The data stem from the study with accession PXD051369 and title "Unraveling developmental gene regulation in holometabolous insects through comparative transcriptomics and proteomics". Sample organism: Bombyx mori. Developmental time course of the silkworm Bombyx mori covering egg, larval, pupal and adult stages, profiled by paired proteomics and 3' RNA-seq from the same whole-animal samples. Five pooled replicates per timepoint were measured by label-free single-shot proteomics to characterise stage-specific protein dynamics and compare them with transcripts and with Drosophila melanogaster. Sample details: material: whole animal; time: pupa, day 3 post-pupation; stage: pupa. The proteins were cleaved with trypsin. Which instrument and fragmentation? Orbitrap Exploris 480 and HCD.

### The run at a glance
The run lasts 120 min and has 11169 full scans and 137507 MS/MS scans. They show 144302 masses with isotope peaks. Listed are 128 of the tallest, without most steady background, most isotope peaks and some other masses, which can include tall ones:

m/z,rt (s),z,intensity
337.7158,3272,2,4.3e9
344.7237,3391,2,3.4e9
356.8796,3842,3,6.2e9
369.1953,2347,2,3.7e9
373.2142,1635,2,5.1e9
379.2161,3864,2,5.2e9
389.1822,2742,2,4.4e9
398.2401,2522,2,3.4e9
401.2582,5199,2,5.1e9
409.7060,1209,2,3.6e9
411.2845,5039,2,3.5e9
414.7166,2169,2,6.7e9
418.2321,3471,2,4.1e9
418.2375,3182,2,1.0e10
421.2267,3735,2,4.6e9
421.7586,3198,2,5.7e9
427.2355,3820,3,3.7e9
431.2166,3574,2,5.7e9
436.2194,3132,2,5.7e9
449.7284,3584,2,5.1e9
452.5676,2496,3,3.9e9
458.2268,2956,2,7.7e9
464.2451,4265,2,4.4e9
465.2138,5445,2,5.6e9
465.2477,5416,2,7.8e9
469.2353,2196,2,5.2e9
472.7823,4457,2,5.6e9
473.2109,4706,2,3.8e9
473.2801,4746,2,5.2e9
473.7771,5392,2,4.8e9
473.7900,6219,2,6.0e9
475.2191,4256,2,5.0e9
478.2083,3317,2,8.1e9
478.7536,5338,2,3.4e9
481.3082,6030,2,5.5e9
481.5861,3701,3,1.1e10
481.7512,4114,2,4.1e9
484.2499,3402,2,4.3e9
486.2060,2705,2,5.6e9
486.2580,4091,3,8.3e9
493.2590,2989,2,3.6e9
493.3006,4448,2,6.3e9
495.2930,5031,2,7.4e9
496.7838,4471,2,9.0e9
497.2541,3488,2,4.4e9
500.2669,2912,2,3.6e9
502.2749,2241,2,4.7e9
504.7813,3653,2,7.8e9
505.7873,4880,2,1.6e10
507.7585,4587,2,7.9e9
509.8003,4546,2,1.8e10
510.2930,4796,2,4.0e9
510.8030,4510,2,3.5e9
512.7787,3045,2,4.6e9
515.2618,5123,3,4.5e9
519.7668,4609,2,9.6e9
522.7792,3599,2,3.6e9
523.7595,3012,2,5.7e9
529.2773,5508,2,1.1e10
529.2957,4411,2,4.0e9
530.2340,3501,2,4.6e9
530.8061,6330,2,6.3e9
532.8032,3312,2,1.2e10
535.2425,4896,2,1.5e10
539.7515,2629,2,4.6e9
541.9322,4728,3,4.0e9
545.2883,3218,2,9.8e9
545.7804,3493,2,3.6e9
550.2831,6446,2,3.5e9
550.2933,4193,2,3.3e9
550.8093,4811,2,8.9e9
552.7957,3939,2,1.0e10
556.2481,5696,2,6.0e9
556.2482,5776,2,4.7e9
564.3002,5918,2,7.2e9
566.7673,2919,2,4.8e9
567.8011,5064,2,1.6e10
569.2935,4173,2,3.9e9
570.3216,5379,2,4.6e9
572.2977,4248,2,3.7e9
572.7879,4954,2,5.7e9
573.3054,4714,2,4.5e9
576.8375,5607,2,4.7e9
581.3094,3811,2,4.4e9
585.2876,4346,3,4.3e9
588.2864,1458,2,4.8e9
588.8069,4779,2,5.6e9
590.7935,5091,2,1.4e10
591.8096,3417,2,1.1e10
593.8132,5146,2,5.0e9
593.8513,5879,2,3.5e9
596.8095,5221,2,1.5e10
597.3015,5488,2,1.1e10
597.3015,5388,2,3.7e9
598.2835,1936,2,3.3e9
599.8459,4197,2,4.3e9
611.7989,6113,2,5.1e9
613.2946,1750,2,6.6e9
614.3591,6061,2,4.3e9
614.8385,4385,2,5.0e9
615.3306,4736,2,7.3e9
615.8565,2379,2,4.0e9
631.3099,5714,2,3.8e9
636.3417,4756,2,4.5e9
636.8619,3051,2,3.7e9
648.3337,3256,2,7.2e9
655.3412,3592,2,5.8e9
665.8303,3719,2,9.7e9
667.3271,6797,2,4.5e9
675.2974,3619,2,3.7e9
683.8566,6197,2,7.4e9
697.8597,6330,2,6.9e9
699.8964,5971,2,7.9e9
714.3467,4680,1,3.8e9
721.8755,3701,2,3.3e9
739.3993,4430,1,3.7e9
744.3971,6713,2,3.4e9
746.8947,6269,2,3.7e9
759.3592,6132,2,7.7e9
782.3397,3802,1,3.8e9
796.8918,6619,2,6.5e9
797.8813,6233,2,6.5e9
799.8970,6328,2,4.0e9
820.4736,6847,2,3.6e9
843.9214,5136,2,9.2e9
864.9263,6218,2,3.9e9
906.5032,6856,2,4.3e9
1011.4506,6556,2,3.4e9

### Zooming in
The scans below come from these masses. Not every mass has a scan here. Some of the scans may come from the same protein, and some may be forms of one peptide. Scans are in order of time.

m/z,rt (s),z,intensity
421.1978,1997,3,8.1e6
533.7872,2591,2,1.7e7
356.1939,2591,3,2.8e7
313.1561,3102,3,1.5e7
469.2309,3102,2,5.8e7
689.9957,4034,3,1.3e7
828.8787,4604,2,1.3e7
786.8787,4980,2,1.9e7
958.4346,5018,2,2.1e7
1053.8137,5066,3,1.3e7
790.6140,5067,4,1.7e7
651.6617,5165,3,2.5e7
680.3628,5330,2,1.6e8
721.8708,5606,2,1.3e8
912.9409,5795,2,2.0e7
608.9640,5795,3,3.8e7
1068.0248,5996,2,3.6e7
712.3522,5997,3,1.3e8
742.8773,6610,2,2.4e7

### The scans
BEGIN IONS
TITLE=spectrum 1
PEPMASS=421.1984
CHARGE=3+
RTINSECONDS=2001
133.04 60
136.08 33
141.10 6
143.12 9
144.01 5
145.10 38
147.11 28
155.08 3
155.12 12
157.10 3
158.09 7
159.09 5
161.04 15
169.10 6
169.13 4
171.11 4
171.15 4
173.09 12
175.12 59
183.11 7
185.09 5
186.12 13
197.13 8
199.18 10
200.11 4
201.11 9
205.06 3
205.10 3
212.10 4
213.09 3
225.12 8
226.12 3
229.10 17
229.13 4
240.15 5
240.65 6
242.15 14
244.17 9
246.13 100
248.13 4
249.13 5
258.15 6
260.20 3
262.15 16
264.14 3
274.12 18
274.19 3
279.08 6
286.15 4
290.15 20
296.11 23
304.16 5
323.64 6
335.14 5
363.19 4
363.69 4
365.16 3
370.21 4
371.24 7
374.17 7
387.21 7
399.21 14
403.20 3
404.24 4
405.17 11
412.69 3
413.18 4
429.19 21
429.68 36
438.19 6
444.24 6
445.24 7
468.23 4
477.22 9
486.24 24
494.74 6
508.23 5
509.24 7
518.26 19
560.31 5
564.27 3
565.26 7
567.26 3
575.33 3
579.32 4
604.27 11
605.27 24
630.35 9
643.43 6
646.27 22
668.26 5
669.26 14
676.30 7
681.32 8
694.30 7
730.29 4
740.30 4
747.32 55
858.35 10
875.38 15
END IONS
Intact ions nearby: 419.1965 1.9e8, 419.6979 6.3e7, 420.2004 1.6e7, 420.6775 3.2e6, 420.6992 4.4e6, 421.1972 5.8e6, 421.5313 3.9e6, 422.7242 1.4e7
Best hit: C(+57.02)LLQTC(+57.02)SHSR, 99%
From: Lipase domain-containing protein (A0A8R1WJH7)
Marked peaks:
y1 +R: 175.12
y2 +S: 262.15
y3 +H: 399.21
y3^2: 200.11
y4 +S: 486.24
y5 +C(+57.02): 646.27
y5^2: 323.64
y6 +T: 747.32
y6^2: 374.17
y7 +Q: 875.38
y7^2: 438.19
y8^2 +L: 494.74
b2 +C(+57.02)L: 274.12
b3 +L: 387.21
y1-NH3: 158.09
y4-H2O: 468.23
y6-NH3: 730.29
y6-H2O^2: 365.16
y7-NH3: 858.35
y7-H2O^2: 429.19
y7-NH3^2: 429.68
a1: 133.04
a2: 246.13
internal-LQ: 242.15

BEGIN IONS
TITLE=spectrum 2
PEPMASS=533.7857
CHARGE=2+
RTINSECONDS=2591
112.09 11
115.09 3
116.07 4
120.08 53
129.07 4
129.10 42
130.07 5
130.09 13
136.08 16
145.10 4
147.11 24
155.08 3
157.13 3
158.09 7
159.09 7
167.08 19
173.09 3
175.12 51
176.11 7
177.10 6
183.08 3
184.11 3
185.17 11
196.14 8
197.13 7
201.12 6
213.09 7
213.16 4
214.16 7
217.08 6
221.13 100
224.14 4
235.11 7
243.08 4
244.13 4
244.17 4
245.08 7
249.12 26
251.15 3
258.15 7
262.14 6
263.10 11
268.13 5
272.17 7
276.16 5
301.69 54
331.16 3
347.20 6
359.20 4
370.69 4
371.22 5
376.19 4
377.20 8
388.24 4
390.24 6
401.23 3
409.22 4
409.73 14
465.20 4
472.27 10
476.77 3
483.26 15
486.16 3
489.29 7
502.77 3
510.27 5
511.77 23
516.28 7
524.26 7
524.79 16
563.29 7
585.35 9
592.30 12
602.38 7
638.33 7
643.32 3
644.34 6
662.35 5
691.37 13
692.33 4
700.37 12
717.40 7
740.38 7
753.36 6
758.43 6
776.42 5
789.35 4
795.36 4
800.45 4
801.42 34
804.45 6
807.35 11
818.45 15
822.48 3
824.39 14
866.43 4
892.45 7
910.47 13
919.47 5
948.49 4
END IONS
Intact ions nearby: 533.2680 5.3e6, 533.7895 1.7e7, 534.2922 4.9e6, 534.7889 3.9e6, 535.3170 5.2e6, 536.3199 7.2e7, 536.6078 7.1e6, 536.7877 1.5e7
Best hit: TFTDLTGRR, 99%
From: Lipase domain-containing protein (A0A8R1WJH7)
Marked peaks:
y1 +R: 175.12
y3 +GR: 388.24
y4 +T: 489.29
y5 +L: 602.38
y5^2: 301.69
y6 +D: 717.40
y6^2: 359.20
y7 +T: 818.45
y7^2: 409.73
y8^2 +F: 483.26
b2 +TF: 249.12
b4 +TD: 465.20
b8: 892.45
y1-NH3: 158.09
y3-NH3: 371.22
y4-NH3: 472.27
y5-NH3: 585.35
y6-NH3: 700.37
y7-H2O: 800.45
y7-NH3: 801.42
y8-NH3: 948.49
a2: 221.13
Imm-R-NH3: 112.09
Imm-F: 120.08

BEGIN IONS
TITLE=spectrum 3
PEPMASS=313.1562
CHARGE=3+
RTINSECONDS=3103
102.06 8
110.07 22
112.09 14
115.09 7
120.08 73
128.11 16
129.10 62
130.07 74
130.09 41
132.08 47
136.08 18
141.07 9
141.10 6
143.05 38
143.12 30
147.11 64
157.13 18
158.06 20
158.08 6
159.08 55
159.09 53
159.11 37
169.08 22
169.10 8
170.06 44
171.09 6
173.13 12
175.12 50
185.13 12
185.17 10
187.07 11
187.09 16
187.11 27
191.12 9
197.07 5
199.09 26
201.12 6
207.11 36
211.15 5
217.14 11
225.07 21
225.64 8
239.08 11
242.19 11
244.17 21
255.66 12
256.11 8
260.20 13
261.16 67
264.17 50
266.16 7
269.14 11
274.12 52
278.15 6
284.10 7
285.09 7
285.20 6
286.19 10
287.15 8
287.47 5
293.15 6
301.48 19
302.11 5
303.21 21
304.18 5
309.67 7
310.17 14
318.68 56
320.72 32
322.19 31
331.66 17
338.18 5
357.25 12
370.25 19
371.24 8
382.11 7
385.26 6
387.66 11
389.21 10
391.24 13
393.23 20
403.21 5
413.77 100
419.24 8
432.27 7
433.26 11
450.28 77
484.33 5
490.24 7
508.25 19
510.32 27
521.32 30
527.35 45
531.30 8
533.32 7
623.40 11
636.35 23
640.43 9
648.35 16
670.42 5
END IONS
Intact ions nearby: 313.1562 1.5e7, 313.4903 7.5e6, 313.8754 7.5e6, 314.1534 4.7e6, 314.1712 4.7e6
Best hit: DWDAFRK, 99%
From: Lipase domain-containing protein (A0A8R1WJH7)
Marked peaks:
y1 +K: 147.11
y2 +R: 303.21
y3 +F: 450.28
y3^2: 225.64
y4 +A: 521.32
y4^2: 261.16
y5 +D: 636.35
y5^2: 318.68
y1-H2O: 129.10
y1-NH3: 130.09
y2-H2O: 285.20
y2-NH3: 286.19
y3-H2O: 432.27
y3-NH3: 433.26
y5-H2O^2: 309.67
y5-NH3^2: 310.17
y6-NH3^2: 403.21
b2-H2O: 284.10
b6-NH3^2: 387.66
a2: 274.12
internal-DAFR: 490.24
Imm-R-NH3: 112.09
Imm-F: 120.08
Imm-W: 159.09

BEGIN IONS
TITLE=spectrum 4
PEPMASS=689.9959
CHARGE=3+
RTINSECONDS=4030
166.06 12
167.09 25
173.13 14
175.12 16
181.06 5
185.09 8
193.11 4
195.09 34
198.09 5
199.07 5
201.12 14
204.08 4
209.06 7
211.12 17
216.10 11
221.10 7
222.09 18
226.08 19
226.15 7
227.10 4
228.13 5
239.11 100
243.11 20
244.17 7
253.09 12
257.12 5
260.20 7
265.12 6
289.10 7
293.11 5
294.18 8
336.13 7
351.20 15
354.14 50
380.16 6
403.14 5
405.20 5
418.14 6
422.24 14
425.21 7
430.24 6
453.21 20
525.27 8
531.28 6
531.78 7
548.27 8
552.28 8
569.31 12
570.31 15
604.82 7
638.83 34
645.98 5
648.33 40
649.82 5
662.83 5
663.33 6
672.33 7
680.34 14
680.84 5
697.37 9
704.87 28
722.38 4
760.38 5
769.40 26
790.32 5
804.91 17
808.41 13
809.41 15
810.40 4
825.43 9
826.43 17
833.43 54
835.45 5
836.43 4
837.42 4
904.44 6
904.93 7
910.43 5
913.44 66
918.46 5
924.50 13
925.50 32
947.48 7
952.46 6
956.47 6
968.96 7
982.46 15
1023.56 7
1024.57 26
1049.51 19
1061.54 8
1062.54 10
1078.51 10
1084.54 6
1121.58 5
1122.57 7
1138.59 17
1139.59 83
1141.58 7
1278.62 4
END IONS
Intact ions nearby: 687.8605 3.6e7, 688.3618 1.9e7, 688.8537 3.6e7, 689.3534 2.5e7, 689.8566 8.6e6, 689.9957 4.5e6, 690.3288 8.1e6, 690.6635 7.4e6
Best hit: NQC(+57.02)GAEISIMGYGTRPSAR, 99%
From: Lipase domain-containing protein (A0A8R1WJH7)
Marked peaks:
y1 +R: 175.12
y4 +PSA: 430.24
y10^2: 548.27
y11^2 +I: 604.82
y12^2 +S: 648.33
y13^2 +I: 704.87
y14^2 +E: 769.40
y15^2 +A: 804.91
y16^2 +G: 833.43
y17^2 +C(+57.02): 913.44
b2 +NQ: 243.11
b3 +C(+57.02): 403.14
y5-NH3: 569.31
y9-NH3: 947.48
y10-NH3: 1078.51
y12-NH3: 1278.62
y17-H2O^2: 904.44
y17-NH3^2: 904.93
y18-NH3^2: 968.96
b2-NH3: 226.08
internal-C(+57.02)GA: 289.10
internal-C(+57.02)GAE: 418.14
Likely interfering peptide: THDVVQQFAGFK, charge 2, m/z 688.86; its peaks: b2 239.11, y2 294.18, y3 351.20, b3 354.14, y4 422.24, b4 453.21, b5 552.28, b6 680.34, y6 697.37, y7 825.43, y8 924.50, y9 1023.56, y10 1138.59

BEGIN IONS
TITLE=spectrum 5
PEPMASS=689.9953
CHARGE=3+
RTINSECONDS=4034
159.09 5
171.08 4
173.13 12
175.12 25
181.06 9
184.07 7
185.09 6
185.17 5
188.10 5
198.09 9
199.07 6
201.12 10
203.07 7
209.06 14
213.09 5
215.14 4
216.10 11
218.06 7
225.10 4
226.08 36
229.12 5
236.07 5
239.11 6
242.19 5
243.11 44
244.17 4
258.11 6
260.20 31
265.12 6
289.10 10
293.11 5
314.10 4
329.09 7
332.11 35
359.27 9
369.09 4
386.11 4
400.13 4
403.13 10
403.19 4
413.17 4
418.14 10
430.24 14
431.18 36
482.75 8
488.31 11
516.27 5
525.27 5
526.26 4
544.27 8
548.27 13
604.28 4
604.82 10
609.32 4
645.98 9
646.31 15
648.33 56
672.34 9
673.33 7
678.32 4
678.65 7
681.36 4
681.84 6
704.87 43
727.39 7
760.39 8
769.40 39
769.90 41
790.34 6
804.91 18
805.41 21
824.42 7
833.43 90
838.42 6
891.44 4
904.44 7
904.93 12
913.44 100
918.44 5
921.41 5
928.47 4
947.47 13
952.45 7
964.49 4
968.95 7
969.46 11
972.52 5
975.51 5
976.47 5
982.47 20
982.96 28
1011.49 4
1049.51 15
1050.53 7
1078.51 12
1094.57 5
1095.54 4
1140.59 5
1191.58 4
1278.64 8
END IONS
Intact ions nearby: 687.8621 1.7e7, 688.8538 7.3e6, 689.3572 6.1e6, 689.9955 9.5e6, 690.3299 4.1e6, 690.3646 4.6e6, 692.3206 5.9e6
Same precursor as scan 4 and at about the same time. Shared peaks include scan 4's y10^2, y11^2, y12^2, y13^2, y14^2, y15^2, y16^2 and y17^2.
Best hit: NQC(+57.02)GAEISIMGYGTRPSAR, 99%
From: Lipase domain-containing protein (A0A8R1WJH7)
Marked peaks:
y1 +R: 175.12
y4 +PSA: 430.24
y9^2: 482.75
y10 +M: 1095.54
y10^2: 548.27
y11^2 +I: 604.82
y12^2 +S: 648.33
y13^2 +I: 704.87
y14^2 +E: 769.40
y15^2 +A: 804.91
y16^2 +G: 833.43
y17^2 +C(+57.02): 913.44
b2 +NQ: 243.11
y7-NH3: 727.39
y9-NH3: 947.47
y10-NH3: 1078.51
y12-NH3: 1278.64
y14-H2O^2: 760.39
y16-H2O^2: 824.42
y17-H2O^2: 904.44
y17-NH3^2: 904.93
y18-NH3^2: 968.95
b2-H2O: 225.10
b2-NH3: 226.08
b3-NH3: 386.11
internal-IS-CO: 173.13
internal-PS: 185.09
internal-IS: 201.12
internal-C(+57.02)G: 218.06
internal-GAE: 258.11
internal-QC(+57.02): 289.10
internal-C(+57.02)GAE: 418.14
y14^2 13C: 769.90
y15^2 13C: 805.41
y18-NH3^2 13C: 969.46

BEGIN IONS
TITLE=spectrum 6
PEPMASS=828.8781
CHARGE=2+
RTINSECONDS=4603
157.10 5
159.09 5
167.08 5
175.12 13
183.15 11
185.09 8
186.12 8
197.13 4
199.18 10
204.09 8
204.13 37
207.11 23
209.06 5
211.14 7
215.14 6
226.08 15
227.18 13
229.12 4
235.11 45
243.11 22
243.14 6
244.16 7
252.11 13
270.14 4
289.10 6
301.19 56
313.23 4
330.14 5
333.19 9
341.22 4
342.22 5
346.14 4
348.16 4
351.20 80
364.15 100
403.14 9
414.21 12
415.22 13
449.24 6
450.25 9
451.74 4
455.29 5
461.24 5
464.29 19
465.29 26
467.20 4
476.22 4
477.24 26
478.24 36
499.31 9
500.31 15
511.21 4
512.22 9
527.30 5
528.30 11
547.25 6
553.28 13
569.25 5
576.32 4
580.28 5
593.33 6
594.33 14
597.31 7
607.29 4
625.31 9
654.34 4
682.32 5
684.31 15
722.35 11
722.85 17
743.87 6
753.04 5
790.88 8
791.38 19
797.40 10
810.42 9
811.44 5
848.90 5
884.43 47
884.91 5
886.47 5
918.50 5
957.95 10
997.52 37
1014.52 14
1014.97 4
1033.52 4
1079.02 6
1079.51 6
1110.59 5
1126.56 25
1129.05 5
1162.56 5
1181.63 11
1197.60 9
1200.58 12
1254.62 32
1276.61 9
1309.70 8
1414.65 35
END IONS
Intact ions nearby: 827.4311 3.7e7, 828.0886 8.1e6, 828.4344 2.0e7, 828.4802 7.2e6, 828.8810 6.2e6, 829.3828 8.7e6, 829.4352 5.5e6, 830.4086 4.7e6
Relative to scan 5, this peptide measures about 411.22 Da lighter. Shared peaks include scan 5's b2 and y1. Shifted by that mass: that scan's y10 to 684.31 (y6 here).
Best hit: NQC(+57.02)GAEISIMGYGTR, 99%
From: Lipase domain-containing protein (A0A8R1WJH7)
Marked peaks:
y1 +R: 175.12
y3 +GT: 333.19
y5 +GY: 553.28
y6 +M: 684.31
y7 +I: 797.40
y8 +S: 884.43
y9 +I: 997.52
y10 +E: 1126.56
y11 +A: 1197.60
y12 +G: 1254.62
y13 +C(+57.02): 1414.65
b2 +NQ: 243.11
b3 +C(+57.02): 403.14
y4-H2O: 478.24
b2-NH3: 226.08
internal-C(+57.02)GA: 289.10

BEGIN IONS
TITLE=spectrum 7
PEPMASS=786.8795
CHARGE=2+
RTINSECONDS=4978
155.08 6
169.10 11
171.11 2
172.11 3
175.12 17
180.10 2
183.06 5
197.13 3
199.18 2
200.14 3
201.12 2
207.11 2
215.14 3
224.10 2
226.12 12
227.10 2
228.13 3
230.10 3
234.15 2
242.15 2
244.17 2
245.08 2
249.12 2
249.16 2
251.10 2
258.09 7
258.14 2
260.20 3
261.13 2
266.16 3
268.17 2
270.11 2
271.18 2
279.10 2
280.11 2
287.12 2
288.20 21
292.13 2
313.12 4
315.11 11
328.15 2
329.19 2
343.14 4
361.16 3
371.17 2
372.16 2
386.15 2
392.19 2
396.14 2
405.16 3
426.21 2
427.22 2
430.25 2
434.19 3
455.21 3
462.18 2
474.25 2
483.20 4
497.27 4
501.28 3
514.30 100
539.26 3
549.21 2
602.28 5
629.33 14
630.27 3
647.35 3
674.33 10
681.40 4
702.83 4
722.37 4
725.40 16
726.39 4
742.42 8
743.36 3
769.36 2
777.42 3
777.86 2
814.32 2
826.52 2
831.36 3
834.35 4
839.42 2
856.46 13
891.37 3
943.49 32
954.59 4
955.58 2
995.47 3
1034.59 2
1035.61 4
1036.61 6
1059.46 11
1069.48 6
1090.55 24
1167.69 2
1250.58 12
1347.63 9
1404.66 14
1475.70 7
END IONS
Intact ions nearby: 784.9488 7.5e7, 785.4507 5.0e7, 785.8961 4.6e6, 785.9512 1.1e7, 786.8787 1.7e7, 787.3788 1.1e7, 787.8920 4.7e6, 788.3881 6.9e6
Best hit: PAGPC(+57.02)FSNIDPELR, 99%
From: Lipase domain-containing protein (A0A8R1WJH7)
Marked peaks:
y1 +R: 175.12
y2 +L: 288.20
y4 +PE: 514.30
y5 +D: 629.33
y6 +I: 742.42
y7 +N: 856.46
y8 +S: 943.49
y9 +F: 1090.55
y10 +C(+57.02): 1250.58
y11 +P: 1347.63
y11^2: 674.33
y12 +G: 1404.66
y12^2: 702.83
y13 +A: 1475.70
b2 +PA: 169.10
b3 +G: 226.12
b5 +PC(+57.02): 483.20
b6 +F: 630.27
b10: 1059.46
y2-NH3: 271.18
y4-NH3: 497.27
y7-NH3: 839.42
b8-NH3: 814.32
a5: 455.21
a6: 602.28
internal-GP: 155.08
internal-NI-CO: 200.14
internal-PE: 227.10
internal-NI: 228.13
internal-PC(+57.02)-CO: 230.10
internal-PC(+57.02): 258.09
internal-GPC(+57.02): 315.11
internal-AGPC(+57.02): 386.15
internal-PC(+57.02)F: 405.16
internal-GPC(+57.02)F: 462.18

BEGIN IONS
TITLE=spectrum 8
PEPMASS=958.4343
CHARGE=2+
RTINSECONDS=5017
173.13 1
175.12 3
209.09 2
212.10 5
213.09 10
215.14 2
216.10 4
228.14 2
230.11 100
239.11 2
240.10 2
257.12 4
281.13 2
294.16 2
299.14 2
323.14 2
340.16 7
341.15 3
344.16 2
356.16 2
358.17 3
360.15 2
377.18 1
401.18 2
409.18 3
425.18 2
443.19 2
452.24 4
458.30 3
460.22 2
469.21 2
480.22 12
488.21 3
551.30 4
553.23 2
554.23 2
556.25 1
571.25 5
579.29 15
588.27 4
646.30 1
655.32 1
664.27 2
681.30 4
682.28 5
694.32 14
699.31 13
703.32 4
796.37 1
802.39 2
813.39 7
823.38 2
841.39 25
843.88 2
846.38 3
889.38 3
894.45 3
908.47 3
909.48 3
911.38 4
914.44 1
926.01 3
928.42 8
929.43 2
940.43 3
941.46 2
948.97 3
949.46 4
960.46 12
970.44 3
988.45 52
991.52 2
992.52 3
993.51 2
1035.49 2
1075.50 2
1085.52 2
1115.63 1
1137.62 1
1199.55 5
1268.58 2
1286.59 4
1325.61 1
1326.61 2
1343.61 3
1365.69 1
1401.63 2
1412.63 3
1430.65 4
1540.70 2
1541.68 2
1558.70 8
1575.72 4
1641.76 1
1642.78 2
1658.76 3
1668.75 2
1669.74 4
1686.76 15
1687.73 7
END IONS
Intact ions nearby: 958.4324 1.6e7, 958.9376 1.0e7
Best hit: DAVGHVDFFPNSGSQQPN, 99%
From: Lipase domain-containing protein (A0A8R1WJH7)
Marked peaks:
y2 +PN: 230.11
y3 +Q: 358.17
y9: 928.42
b5: 480.22
b6 +V: 579.29
b7 +D: 694.32
b8 +F: 841.39
b9 +F: 988.45
b11 +PN: 1199.55
b12 +S: 1286.59
b13 +G: 1343.61
b14 +S: 1430.65
b15 +Q: 1558.70
b16 +Q: 1686.76
b16^2: 843.88
y2-H2O: 212.10
y2-NH3: 213.09
y3-H2O: 340.16
y3-NH3: 341.15
y4-NH3: 469.21
y7-H2O: 699.31
y9-NH3: 911.38
b8-H2O: 823.38
b9-H2O: 970.44
b12-H2O: 1268.58
b14-H2O: 1412.63
b15-H2O: 1540.70
b15-NH3: 1541.68
b16-H2O: 1668.75
b16-NH3: 1669.74
a6: 551.30
a8: 813.39
a9: 960.46
a16: 1658.76
internal-SQ: 216.10
internal-AVG: 228.14
internal-QQ: 257.12
internal-PNS-H2O: 281.13
internal-VGH: 294.16
internal-PNS: 299.14
internal-SQQ: 344.16
internal-PNSG: 356.16
internal-SGSQ: 360.15
internal-GSQQ: 401.18
internal-GHVD: 409.18
internal-PNSGS: 443.19
internal-PNSGSQ: 571.25

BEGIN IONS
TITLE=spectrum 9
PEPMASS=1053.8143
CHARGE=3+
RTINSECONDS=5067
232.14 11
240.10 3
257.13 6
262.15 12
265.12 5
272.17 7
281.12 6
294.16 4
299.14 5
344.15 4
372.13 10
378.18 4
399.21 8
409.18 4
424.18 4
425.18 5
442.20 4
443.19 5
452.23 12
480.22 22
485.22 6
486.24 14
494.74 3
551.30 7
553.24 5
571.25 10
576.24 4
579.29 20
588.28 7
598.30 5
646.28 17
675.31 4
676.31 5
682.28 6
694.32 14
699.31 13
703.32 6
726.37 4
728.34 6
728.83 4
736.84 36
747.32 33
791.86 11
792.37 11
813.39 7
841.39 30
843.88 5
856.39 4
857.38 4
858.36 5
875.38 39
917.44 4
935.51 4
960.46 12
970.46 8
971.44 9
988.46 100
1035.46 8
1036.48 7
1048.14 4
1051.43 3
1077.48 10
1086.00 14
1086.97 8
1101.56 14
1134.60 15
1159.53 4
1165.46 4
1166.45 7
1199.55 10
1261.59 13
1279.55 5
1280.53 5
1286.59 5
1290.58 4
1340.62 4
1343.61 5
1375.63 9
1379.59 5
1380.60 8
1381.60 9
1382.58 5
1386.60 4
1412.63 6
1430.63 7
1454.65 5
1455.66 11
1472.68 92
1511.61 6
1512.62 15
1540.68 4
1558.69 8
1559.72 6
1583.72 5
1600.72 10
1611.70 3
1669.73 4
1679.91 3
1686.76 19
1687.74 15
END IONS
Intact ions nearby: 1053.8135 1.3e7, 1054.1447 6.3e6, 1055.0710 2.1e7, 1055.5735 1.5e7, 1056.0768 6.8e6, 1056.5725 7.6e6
Best hit: DAVGHVDFFPNSGSQQPNC(+57.02)LLQTC(+57.02)SHSR selected as M+1, 99%
From: Lipase domain-containing protein (A0A8R1WJH7)
Marked peaks:
y2 +SR: 262.15
y3 +H: 399.21
y4 +S: 486.24
y5 +C(+57.02): 646.28
y6 +T: 747.32
y7 +Q: 875.38
y9 +LL: 1101.56
y10 +C(+57.02): 1261.59
y11 +N: 1375.63
y12 +P: 1472.68
y12^2: 736.84
y13 +Q: 1600.72
y20^2: 1159.53
y22^2 +DF: 1290.58
b5: 480.22
b6 +V: 579.29
b7 +D: 694.32
b8 +F: 841.39
b9 +F: 988.46
b9^2: 494.74
b11 +PN: 1199.55
b12 +S: 1286.59
b13 +G: 1343.61
b14 +S: 1430.63
b15 +Q: 1558.69
b16 +Q: 1686.76
b16^2: 843.88
b20^2: 1086.00
y7-H2O: 857.38
y7-NH3: 858.36
y8-NH3: 971.44
y12-H2O: 1454.65
y12-NH3: 1455.66
y12-NH3^2: 728.34
y13-NH3: 1583.72
y13-H2O^2: 791.86
y13-NH3^2: 792.37
y14-NH3^2: 856.39
b7-H2O: 676.31
b9-H2O: 970.46
b14-H2O: 1412.63
b15-H2O: 1540.68
b16-NH3: 1669.73
b20-NH3^2: 1077.48
a5: 452.23
a6: 551.30
a8: 813.39
a9: 960.46
internal-QQ: 257.13
internal-PNS-H2O: 281.12
internal-VGH: 294.16
internal-PNS: 299.14
internal-PNC(+57.02): 372.13
internal-GHVD: 409.18
internal-PNSGS: 443.19
internal-PNC(+57.02)L: 485.22
internal-PNSGSQ: 571.25
internal-PNC(+57.02)LLQ: 726.37

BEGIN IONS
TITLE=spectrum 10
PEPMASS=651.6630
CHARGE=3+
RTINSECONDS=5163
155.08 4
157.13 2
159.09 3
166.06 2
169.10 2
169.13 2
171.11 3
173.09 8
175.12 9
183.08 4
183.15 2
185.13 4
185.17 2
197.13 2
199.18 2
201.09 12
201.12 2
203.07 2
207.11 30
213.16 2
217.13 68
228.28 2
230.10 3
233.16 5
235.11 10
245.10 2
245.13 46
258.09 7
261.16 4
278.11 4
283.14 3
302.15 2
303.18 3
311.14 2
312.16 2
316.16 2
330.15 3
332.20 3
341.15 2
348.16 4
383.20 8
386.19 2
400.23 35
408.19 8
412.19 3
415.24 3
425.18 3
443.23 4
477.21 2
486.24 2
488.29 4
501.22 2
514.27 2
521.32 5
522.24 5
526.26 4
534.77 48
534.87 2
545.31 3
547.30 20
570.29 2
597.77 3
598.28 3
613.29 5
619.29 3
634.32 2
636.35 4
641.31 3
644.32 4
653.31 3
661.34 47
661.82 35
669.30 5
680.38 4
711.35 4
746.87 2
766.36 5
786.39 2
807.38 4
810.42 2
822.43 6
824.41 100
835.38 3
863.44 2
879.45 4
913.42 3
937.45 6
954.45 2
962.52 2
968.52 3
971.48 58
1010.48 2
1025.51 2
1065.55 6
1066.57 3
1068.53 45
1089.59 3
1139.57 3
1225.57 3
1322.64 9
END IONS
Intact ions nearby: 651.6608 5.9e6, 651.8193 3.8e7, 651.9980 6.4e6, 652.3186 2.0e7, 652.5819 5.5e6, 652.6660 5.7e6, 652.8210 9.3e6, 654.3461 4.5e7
Compared with scan 3, the neutral mass is about 1015.52 Da heavier. Recurring here: scan 3's y4, y4^2 and y5.
Best hit: EAFLAVPC(+57.02)KDWDAFRK, 99%
From: Lipase domain-containing protein (A0A8R1WJH7)
Marked peaks:
y4: 521.32
y4^2: 261.16
y5 +D: 636.35
y6 +W: 822.43
y7 +D: 937.45
y8 +K: 1065.55
y9 +C(+57.02): 1225.57
y9^2: 613.29
y10 +P: 1322.64
y10^2: 661.82
y11^2 +V: 711.35
y12^2 +A: 746.87
b2 +EA: 201.09
b3 +F: 348.16
y3-NH3^2: 217.13
y10-NH3^2: 653.31
b2-H2O: 183.08
b3-H2O: 330.15
b4-H2O: 443.23
b5-H2O: 514.27
a2: 173.09
internal-AFL: 332.20
internal-PC(+57.02)K: 386.19
internal-PC(+57.02)KD: 501.22
Imm-W: 159.09
Likely interfering peptide: YAPFYNFPGAR, charge 2, m/z 651.82; its peaks: y1 175.12, b2 235.11, y3 303.18, y4 400.23, y5 547.30, y6 661.34, y7 824.41, y8 971.48, y9 1068.53, y10 1139.57

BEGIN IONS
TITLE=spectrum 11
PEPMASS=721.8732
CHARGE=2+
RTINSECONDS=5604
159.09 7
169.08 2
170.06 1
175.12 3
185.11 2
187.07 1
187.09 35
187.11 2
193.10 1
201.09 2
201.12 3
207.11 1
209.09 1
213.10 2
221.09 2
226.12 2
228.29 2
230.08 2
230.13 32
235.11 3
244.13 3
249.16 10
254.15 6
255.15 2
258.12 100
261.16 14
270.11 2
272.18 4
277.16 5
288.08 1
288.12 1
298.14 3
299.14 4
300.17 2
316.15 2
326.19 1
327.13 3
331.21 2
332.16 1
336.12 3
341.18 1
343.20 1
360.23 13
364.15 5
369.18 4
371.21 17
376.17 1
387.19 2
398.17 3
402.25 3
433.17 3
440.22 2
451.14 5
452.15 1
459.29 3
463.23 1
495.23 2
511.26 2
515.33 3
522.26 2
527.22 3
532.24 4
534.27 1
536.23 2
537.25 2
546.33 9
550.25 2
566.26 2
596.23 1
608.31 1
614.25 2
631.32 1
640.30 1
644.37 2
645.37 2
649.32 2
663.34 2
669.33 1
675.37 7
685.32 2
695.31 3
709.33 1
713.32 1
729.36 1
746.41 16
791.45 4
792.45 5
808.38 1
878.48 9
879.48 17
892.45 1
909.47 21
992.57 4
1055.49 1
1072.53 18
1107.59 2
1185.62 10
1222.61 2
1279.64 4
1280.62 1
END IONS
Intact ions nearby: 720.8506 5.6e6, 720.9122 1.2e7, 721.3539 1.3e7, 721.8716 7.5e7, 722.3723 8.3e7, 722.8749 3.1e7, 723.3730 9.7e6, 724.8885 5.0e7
Best hit: AWLYYAESVVNK, 99%
From: Lipase domain-containing protein (A0A8R1WJH7)
Marked peaks:
y2 +NK: 261.16
y3 +V: 360.23
y4 +V: 459.29
y5 +S: 546.33
y6 +E: 675.37
y7 +A: 746.41
y8 +Y: 909.47
y9 +Y: 1072.53
y10 +L: 1185.62
b2 +AW: 258.12
b3 +L: 371.21
b4 +Y: 534.27
y2-NH3: 244.13
y8-NH3: 892.45
a2: 230.13
internal-SV: 187.11
internal-AE: 201.09
internal-YA-CO: 207.11
internal-YA: 235.11
internal-LY-CO: 249.16
internal-AES-H2O: 270.11
internal-WL-CO: 272.18
internal-LY: 277.16
internal-AES: 288.12
internal-ESV-H2O: 298.14
internal-YY-CO: 299.14
internal-WL: 300.17
internal-ESV: 316.15
internal-YY: 327.13
internal-YAE: 364.15
internal-AESV: 387.19
internal-YYA: 398.17
internal-LYY: 440.22
internal-LYYA: 511.26
internal-YYAE: 527.22
Imm-W: 159.09

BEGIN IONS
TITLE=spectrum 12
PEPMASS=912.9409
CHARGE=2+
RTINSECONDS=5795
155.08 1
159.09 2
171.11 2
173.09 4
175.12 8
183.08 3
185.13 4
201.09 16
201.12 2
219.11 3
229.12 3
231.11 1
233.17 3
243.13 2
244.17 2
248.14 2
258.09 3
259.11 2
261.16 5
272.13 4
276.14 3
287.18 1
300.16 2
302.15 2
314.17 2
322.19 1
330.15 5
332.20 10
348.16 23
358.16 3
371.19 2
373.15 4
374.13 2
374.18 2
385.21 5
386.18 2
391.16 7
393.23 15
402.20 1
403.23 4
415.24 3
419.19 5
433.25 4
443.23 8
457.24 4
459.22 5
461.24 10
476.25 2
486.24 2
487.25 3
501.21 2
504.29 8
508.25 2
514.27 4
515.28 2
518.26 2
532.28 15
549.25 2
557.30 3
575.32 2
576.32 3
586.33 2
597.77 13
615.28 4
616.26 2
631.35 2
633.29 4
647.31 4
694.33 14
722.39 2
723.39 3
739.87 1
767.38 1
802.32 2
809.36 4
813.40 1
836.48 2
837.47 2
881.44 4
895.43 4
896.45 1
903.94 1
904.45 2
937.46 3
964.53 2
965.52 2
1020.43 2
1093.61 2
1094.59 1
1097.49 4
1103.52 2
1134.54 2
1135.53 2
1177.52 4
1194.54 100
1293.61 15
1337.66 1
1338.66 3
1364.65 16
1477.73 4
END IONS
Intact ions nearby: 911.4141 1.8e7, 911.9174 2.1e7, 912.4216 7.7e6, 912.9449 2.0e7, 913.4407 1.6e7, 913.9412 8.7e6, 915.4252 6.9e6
Against scan 10, the neutral mass is about 128.10 Da lighter. Recurring here: that scan's b2 and b3. Shifted by that mass: scan 10's y4 to 393.23 (y3 here), y5 to 508.25 (y4 here), y6 to 694.33 (y5 here), y7 to 809.36 (y6 here), y8 to 937.46 (y7 here).
Best hit: EAFLAVPC(+57.02)KDWDAFR, 99%
From: Lipase domain-containing protein (A0A8R1WJH7)
Marked peaks:
y1 +R: 175.12
y2 +F: 322.19
y3 +A: 393.23
y4 +D: 508.25
y5 +W: 694.33
y6 +D: 809.36
y7 +K: 937.46
y8 +C(+57.02): 1097.49
y8^2: 549.25
y9 +P: 1194.54
y9^2: 597.77
y10 +V: 1293.61
y10^2: 647.31
y11 +A: 1364.65
y12 +L: 1477.73
b2 +EA: 201.09
b3 +F: 348.16
b4 +L: 461.24
b5 +A: 532.28
b6 +V: 631.35
y9-NH3: 1177.52
b2-H2O: 183.08
b3-H2O: 330.15
b4-H2O: 443.23
b5-H2O: 514.27
a2: 173.09
a4: 433.25
a5: 504.29
parent-H2O^2: 903.94
internal-AV: 171.11
internal-LA: 185.13
internal-AF: 219.11
internal-FL-CO: 233.17
internal-PC(+57.02): 258.09
internal-FL: 261.16
internal-AFL: 332.20
internal-WDA: 373.15
internal-AFLA: 403.23
internal-PC(+57.02)KD: 501.21
internal-PC(+57.02)KDWD: 802.32
Imm-W: 159.09

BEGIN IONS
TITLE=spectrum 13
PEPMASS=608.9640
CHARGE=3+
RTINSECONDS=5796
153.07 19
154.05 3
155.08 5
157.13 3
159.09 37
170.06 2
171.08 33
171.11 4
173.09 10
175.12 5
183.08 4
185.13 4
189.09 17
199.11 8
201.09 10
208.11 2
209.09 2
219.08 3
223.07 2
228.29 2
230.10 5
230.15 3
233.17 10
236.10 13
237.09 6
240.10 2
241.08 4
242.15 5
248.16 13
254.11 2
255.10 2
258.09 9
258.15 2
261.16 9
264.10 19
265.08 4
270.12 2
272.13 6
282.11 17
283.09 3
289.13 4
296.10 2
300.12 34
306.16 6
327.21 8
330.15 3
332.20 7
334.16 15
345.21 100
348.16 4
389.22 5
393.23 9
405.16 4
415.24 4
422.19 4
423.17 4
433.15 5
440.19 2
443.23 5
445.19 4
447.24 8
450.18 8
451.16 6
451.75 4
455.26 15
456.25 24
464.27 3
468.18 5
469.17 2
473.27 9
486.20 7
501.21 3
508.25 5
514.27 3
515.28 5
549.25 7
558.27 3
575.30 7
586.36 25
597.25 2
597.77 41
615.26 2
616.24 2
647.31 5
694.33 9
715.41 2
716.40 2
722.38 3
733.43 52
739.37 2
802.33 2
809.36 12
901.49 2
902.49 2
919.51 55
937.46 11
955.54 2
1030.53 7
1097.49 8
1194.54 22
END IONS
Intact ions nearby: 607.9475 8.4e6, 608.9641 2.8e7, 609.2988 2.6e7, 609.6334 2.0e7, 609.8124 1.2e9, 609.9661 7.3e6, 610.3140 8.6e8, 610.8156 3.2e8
The same neutral mass as scan 12, in a different charge state and at about the same time. Shared peaks include that scan's y5, y6, y7, y8, y8^2, y9, y9^2 and y10^2.
Best hit: EAFLAVPC(+57.02)KDWDAFR, 99%
From: Lipase domain-containing protein (A0A8R1WJH7)
Marked peaks:
y1 +R: 175.12
y3 +AF: 393.23
y4 +D: 508.25
y5 +W: 694.33
y6 +D: 809.36
y7 +K: 937.46
y8 +C(+57.02): 1097.49
y8^2: 549.25
y9 +P: 1194.54
y9^2: 597.77
y10^2 +V: 647.31
y12^2 +LA: 739.37
b2 +EA: 201.09
b3 +F: 348.16
b2-H2O: 183.08
b3-H2O: 330.15
b4-H2O: 443.23
b5-H2O: 514.27
a2: 173.09
internal-AFL: 332.20
internal-PC(+57.02)KD: 501.21
Imm-W: 159.09

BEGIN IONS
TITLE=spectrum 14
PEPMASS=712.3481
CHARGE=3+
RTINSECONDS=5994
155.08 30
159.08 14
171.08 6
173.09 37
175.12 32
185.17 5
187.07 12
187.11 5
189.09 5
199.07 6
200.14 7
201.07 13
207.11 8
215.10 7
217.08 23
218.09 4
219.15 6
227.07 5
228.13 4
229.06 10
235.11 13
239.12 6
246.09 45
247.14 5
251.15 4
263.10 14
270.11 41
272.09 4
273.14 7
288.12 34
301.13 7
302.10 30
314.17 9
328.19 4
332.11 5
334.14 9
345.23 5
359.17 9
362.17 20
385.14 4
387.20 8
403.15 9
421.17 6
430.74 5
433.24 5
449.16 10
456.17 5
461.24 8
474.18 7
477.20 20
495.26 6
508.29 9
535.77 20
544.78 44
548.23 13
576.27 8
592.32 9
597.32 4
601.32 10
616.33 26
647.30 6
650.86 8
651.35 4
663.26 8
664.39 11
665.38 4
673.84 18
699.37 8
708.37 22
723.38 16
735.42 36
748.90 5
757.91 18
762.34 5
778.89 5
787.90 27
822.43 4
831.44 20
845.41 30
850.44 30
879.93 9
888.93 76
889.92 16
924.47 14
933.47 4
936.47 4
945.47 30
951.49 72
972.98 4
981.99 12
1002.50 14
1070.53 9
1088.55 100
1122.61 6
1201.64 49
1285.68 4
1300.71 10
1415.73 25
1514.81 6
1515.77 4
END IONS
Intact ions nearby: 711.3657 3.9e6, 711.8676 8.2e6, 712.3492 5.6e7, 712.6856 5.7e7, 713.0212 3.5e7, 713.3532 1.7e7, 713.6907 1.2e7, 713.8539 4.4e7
Best hit: ATDADFVDVIHTDAGVYGLR, 90%
From: Lipase domain-containing protein (A0A8R1WJH7)
Marked peaks:
y1 +R: 175.12
y3 +GL: 345.23
y4 +Y: 508.29
y6 +GV: 664.39
y7 +A: 735.42
y8 +D: 850.44
y9 +T: 951.49
y10 +H: 1088.55
y10^2: 544.78
y11 +I: 1201.64
y11^2: 601.32
y12 +V: 1300.71
y12^2: 650.86
y13 +D: 1415.73
y13^2: 708.37
y14 +V: 1514.81
y14^2: 757.91
y15^2 +F: 831.44
y17^2 +AD: 924.47
y18^2 +D: 981.99
b2 +AT: 173.09
b3 +D: 288.12
b5 +AD: 474.18
y3-NH3: 328.19
y10-H2O: 1070.53
y10-H2O^2: 535.77
y11-H2O^2: 592.32
y13-H2O^2: 699.37
y14-H2O^2: 748.90
y15-H2O^2: 822.43
y18-H2O^2: 972.98
b2-H2O: 155.08
b3-H2O: 270.11
b5-H2O: 456.17
internal-DA-CO: 159.08
internal-DA: 187.07
internal-VD-CO: 187.11
internal-TD-CO: 189.09
internal-TD-H2O: 199.07
internal-VD: 215.10
internal-TD: 217.08
internal-FV-CO: 219.15
internal-AGV: 228.13
internal-DF-CO: 235.11
internal-HT: 239.12
internal-FV: 247.14
internal-IH: 251.15
internal-DF: 263.10
internal-DAD: 302.10
internal-VDV: 314.17
internal-ADF: 334.14
internal-DFV: 362.17
internal-TDAD: 403.15
internal-DADF: 449.16
internal-FVDV: 461.24
internal-DFVD: 477.20

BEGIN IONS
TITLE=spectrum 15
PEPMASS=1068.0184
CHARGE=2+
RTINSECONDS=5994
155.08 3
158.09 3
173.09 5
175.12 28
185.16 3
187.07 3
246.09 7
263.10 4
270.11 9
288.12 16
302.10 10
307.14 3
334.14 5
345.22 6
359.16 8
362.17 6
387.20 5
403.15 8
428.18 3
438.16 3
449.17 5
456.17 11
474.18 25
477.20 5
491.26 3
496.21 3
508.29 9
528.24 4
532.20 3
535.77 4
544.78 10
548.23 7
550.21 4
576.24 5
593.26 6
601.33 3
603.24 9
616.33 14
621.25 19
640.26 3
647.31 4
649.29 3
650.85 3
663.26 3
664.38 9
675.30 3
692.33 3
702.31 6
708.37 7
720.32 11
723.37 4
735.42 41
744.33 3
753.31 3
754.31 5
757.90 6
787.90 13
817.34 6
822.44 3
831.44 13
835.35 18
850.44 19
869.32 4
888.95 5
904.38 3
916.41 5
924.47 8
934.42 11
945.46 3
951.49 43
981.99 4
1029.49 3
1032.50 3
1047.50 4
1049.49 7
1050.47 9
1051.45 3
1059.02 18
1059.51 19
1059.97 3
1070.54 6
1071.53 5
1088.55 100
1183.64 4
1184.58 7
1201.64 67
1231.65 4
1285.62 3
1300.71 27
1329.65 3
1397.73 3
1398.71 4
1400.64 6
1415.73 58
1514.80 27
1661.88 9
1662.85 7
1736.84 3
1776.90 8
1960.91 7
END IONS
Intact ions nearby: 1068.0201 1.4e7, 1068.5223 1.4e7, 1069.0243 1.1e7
The same neutral mass as scan 14, at another charge and at about the same time. Recurring here: that scan's y12^2, y13, y13^2, y14, y14^2, y15^2, y17^2 and y18^2.
Best hit: ATDADFVDVIHTDAGVYGLR, 90%
From: Lipase domain-containing protein (A0A8R1WJH7)
Marked peaks:
y1 +R: 175.12
y3 +GL: 345.22
y4 +Y: 508.29
y6 +GV: 664.38
y7 +A: 735.42
y8 +D: 850.44
y9 +T: 951.49
y10 +H: 1088.55
y10^2: 544.78
y11 +I: 1201.64
y11^2: 601.33
y12 +V: 1300.71
y12^2: 650.85
y13 +D: 1415.73
y13^2: 708.37
y14 +V: 1514.80
y14^2: 757.90
y15 +F: 1661.88
y15^2: 831.44
y16 +D: 1776.90
y16^2: 888.95
y17^2 +A: 924.47
y18^2 +D: 981.99
b2 +AT: 173.09
b3 +D: 288.12
b4 +A: 359.16
b5 +D: 474.18
b6 +F: 621.25
b7 +V: 720.32
b8 +D: 835.35
b9 +V: 934.42
b10 +I: 1047.50
b12 +HT: 1285.62
b13 +D: 1400.64
y1-NH3: 158.09
y4-NH3: 491.26
y10-H2O: 1070.54
y10-NH3: 1071.53
y10-H2O^2: 535.77
y13-H2O: 1397.73
y13-NH3: 1398.71
y15-H2O^2: 822.44
b2-H2O: 155.08
b3-H2O: 270.11
b5-H2O: 456.17
b6-H2O: 603.24
b7-H2O: 702.31
b8-H2O: 817.34
b9-H2O: 916.41
b10-H2O: 1029.49
a6: 593.26
a7: 692.33
parent-H2O^2: 1059.02
parent-NH3^2: 1059.51
internal-DA: 187.07
internal-DF: 263.10
internal-DAD: 302.10
internal-ADF: 334.14
internal-DFV: 362.17
internal-TDAD: 403.15
internal-DADF: 449.17
internal-DFVD: 477.20

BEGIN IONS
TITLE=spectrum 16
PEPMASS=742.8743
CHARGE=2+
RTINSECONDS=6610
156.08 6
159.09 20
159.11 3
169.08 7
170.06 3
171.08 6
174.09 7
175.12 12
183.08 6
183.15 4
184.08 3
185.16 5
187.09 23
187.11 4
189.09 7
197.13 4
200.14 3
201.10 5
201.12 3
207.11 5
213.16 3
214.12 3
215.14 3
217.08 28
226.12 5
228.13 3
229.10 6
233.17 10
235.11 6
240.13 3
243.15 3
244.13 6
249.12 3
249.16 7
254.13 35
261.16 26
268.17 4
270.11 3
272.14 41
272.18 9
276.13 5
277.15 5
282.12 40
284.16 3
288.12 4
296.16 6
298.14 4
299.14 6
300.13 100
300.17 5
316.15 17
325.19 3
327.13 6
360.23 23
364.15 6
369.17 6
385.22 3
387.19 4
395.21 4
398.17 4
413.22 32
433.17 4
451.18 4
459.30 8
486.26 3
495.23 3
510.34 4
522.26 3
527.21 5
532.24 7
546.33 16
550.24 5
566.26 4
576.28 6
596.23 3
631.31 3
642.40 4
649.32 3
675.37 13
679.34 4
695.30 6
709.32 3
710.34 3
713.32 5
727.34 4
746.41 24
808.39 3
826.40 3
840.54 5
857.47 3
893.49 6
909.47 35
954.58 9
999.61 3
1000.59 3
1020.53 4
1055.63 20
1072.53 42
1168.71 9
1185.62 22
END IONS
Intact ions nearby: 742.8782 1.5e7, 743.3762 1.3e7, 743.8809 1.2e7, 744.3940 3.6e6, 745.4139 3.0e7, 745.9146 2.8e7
Compared with scan 11, the neutral mass is about 42.00 Da heavier. Recurring here: that scan's y3, y4, y5, y6, y7, y8, y9 and y10. Moved by the same mass: scan 11's b2 to 300.13, b3 to 413.22, b4 to 576.28.
Best hit: (+42.01)-AWLYYAESVVNK, 75%
From: Lipase domain-containing protein (A0A8R1WJH7), if the peptide is right
Marked peaks:
y2 +NK: 261.16
y3 +V: 360.23
y4 +V: 459.30
y5 +S: 546.33
y6 +E: 675.37
y7 +A: 746.41
y8 +Y: 909.47
y9 +Y: 1072.53
y10 +L: 1185.62
b2 +(+42.01)-AW: 300.13
b3 +L: 413.22
b4 +Y: 576.28
y2-H2O: 243.15
y2-NH3: 244.13
b2-H2O: 282.12
b3-H2O: 395.21
a2: 272.14
a3: 385.22
internal-SV-CO: 159.11
internal-SV: 187.11
internal-ES-CO: 189.09
internal-YA-CO: 207.11
internal-VN: 214.12
internal-ES: 217.08
internal-YA: 235.11
internal-LY-CO: 249.16
internal-AES-H2O: 270.11
internal-WL-CO: 272.18
internal-LY: 277.15
internal-AES: 288.12
internal-ESV-H2O: 298.14
internal-YY-CO: 299.14
internal-WL: 300.17
internal-ESV: 316.15
internal-YY: 327.13
internal-YAE: 364.15
internal-AESV: 387.19
internal-YYA: 398.17
internal-YAES: 451.18
internal-YYAE: 527.21
Imm-W: 159.09

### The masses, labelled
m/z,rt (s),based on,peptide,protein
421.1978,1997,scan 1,C(+57.02)LLQTC(+57.02)SHSR,Lipase domain-containing protein (A0A8R1WJH7)
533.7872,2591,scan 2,TFTDLTGRR,Lipase domain-containing protein (A0A8R1WJH7)
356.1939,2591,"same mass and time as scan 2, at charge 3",TFTDLTGRR,Lipase domain-containing protein (A0A8R1WJH7)
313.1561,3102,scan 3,DWDAFRK,Lipase domain-containing protein (A0A8R1WJH7)
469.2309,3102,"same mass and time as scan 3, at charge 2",DWDAFRK,Lipase domain-containing protein (A0A8R1WJH7)
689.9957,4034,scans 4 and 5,NQC(+57.02)GAEISIMGYGTRPSAR,Lipase domain-containing protein (A0A8R1WJH7)
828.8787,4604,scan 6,NQC(+57.02)GAEISIMGYGTR,Lipase domain-containing protein (A0A8R1WJH7)
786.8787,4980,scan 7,PAGPC(+57.02)FSNIDPELR,Lipase domain-containing protein (A0A8R1WJH7)
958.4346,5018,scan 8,DAVGHVDFFPNSGSQQPN,Lipase domain-containing protein (A0A8R1WJH7)
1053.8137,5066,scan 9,DAVGHVDFFPNSGSQQPNC(+57.02)LLQTC(+57.02)SHSR selected as M+1,Lipase domain-containing protein (A0A8R1WJH7)
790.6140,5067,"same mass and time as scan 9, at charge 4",DAVGHVDFFPNSGSQQPNC(+57.02)LLQTC(+57.02)SHSR selected as M+1,Lipase domain-containing protein (A0A8R1WJH7)
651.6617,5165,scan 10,EAFLAVPC(+57.02)KDWDAFRK,Lipase domain-containing protein (A0A8R1WJH7)
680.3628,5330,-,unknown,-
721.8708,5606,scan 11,AWLYYAESVVNK,Lipase domain-containing protein (A0A8R1WJH7)
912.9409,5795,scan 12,EAFLAVPC(+57.02)KDWDAFR,Lipase domain-containing protein (A0A8R1WJH7)
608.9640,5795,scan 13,EAFLAVPC(+57.02)KDWDAFR,Lipase domain-containing protein (A0A8R1WJH7)
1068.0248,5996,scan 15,ATDADFVDVIHTDAGVYGLR,Lipase domain-containing protein (A0A8R1WJH7)
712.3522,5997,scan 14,ATDADFVDVIHTDAGVYGLR,Lipase domain-containing protein (A0A8R1WJH7)
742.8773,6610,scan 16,(+42.01)-AWLYYAESVVNK (uncertain),"Lipase domain-containing protein (A0A8R1WJH7), if the peptide is right"

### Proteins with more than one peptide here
- Scans 1, 2, 3, 4, 5, 6, 7, 8, 9, 10, 11, 12, 13, 14 and 15: 12 peptides of Lipase domain-containing protein (A0A8R1WJH7). These scans cover residues 206-214, 223-236 and 239-333 of its 371 residues. Scan 16 may belong here too.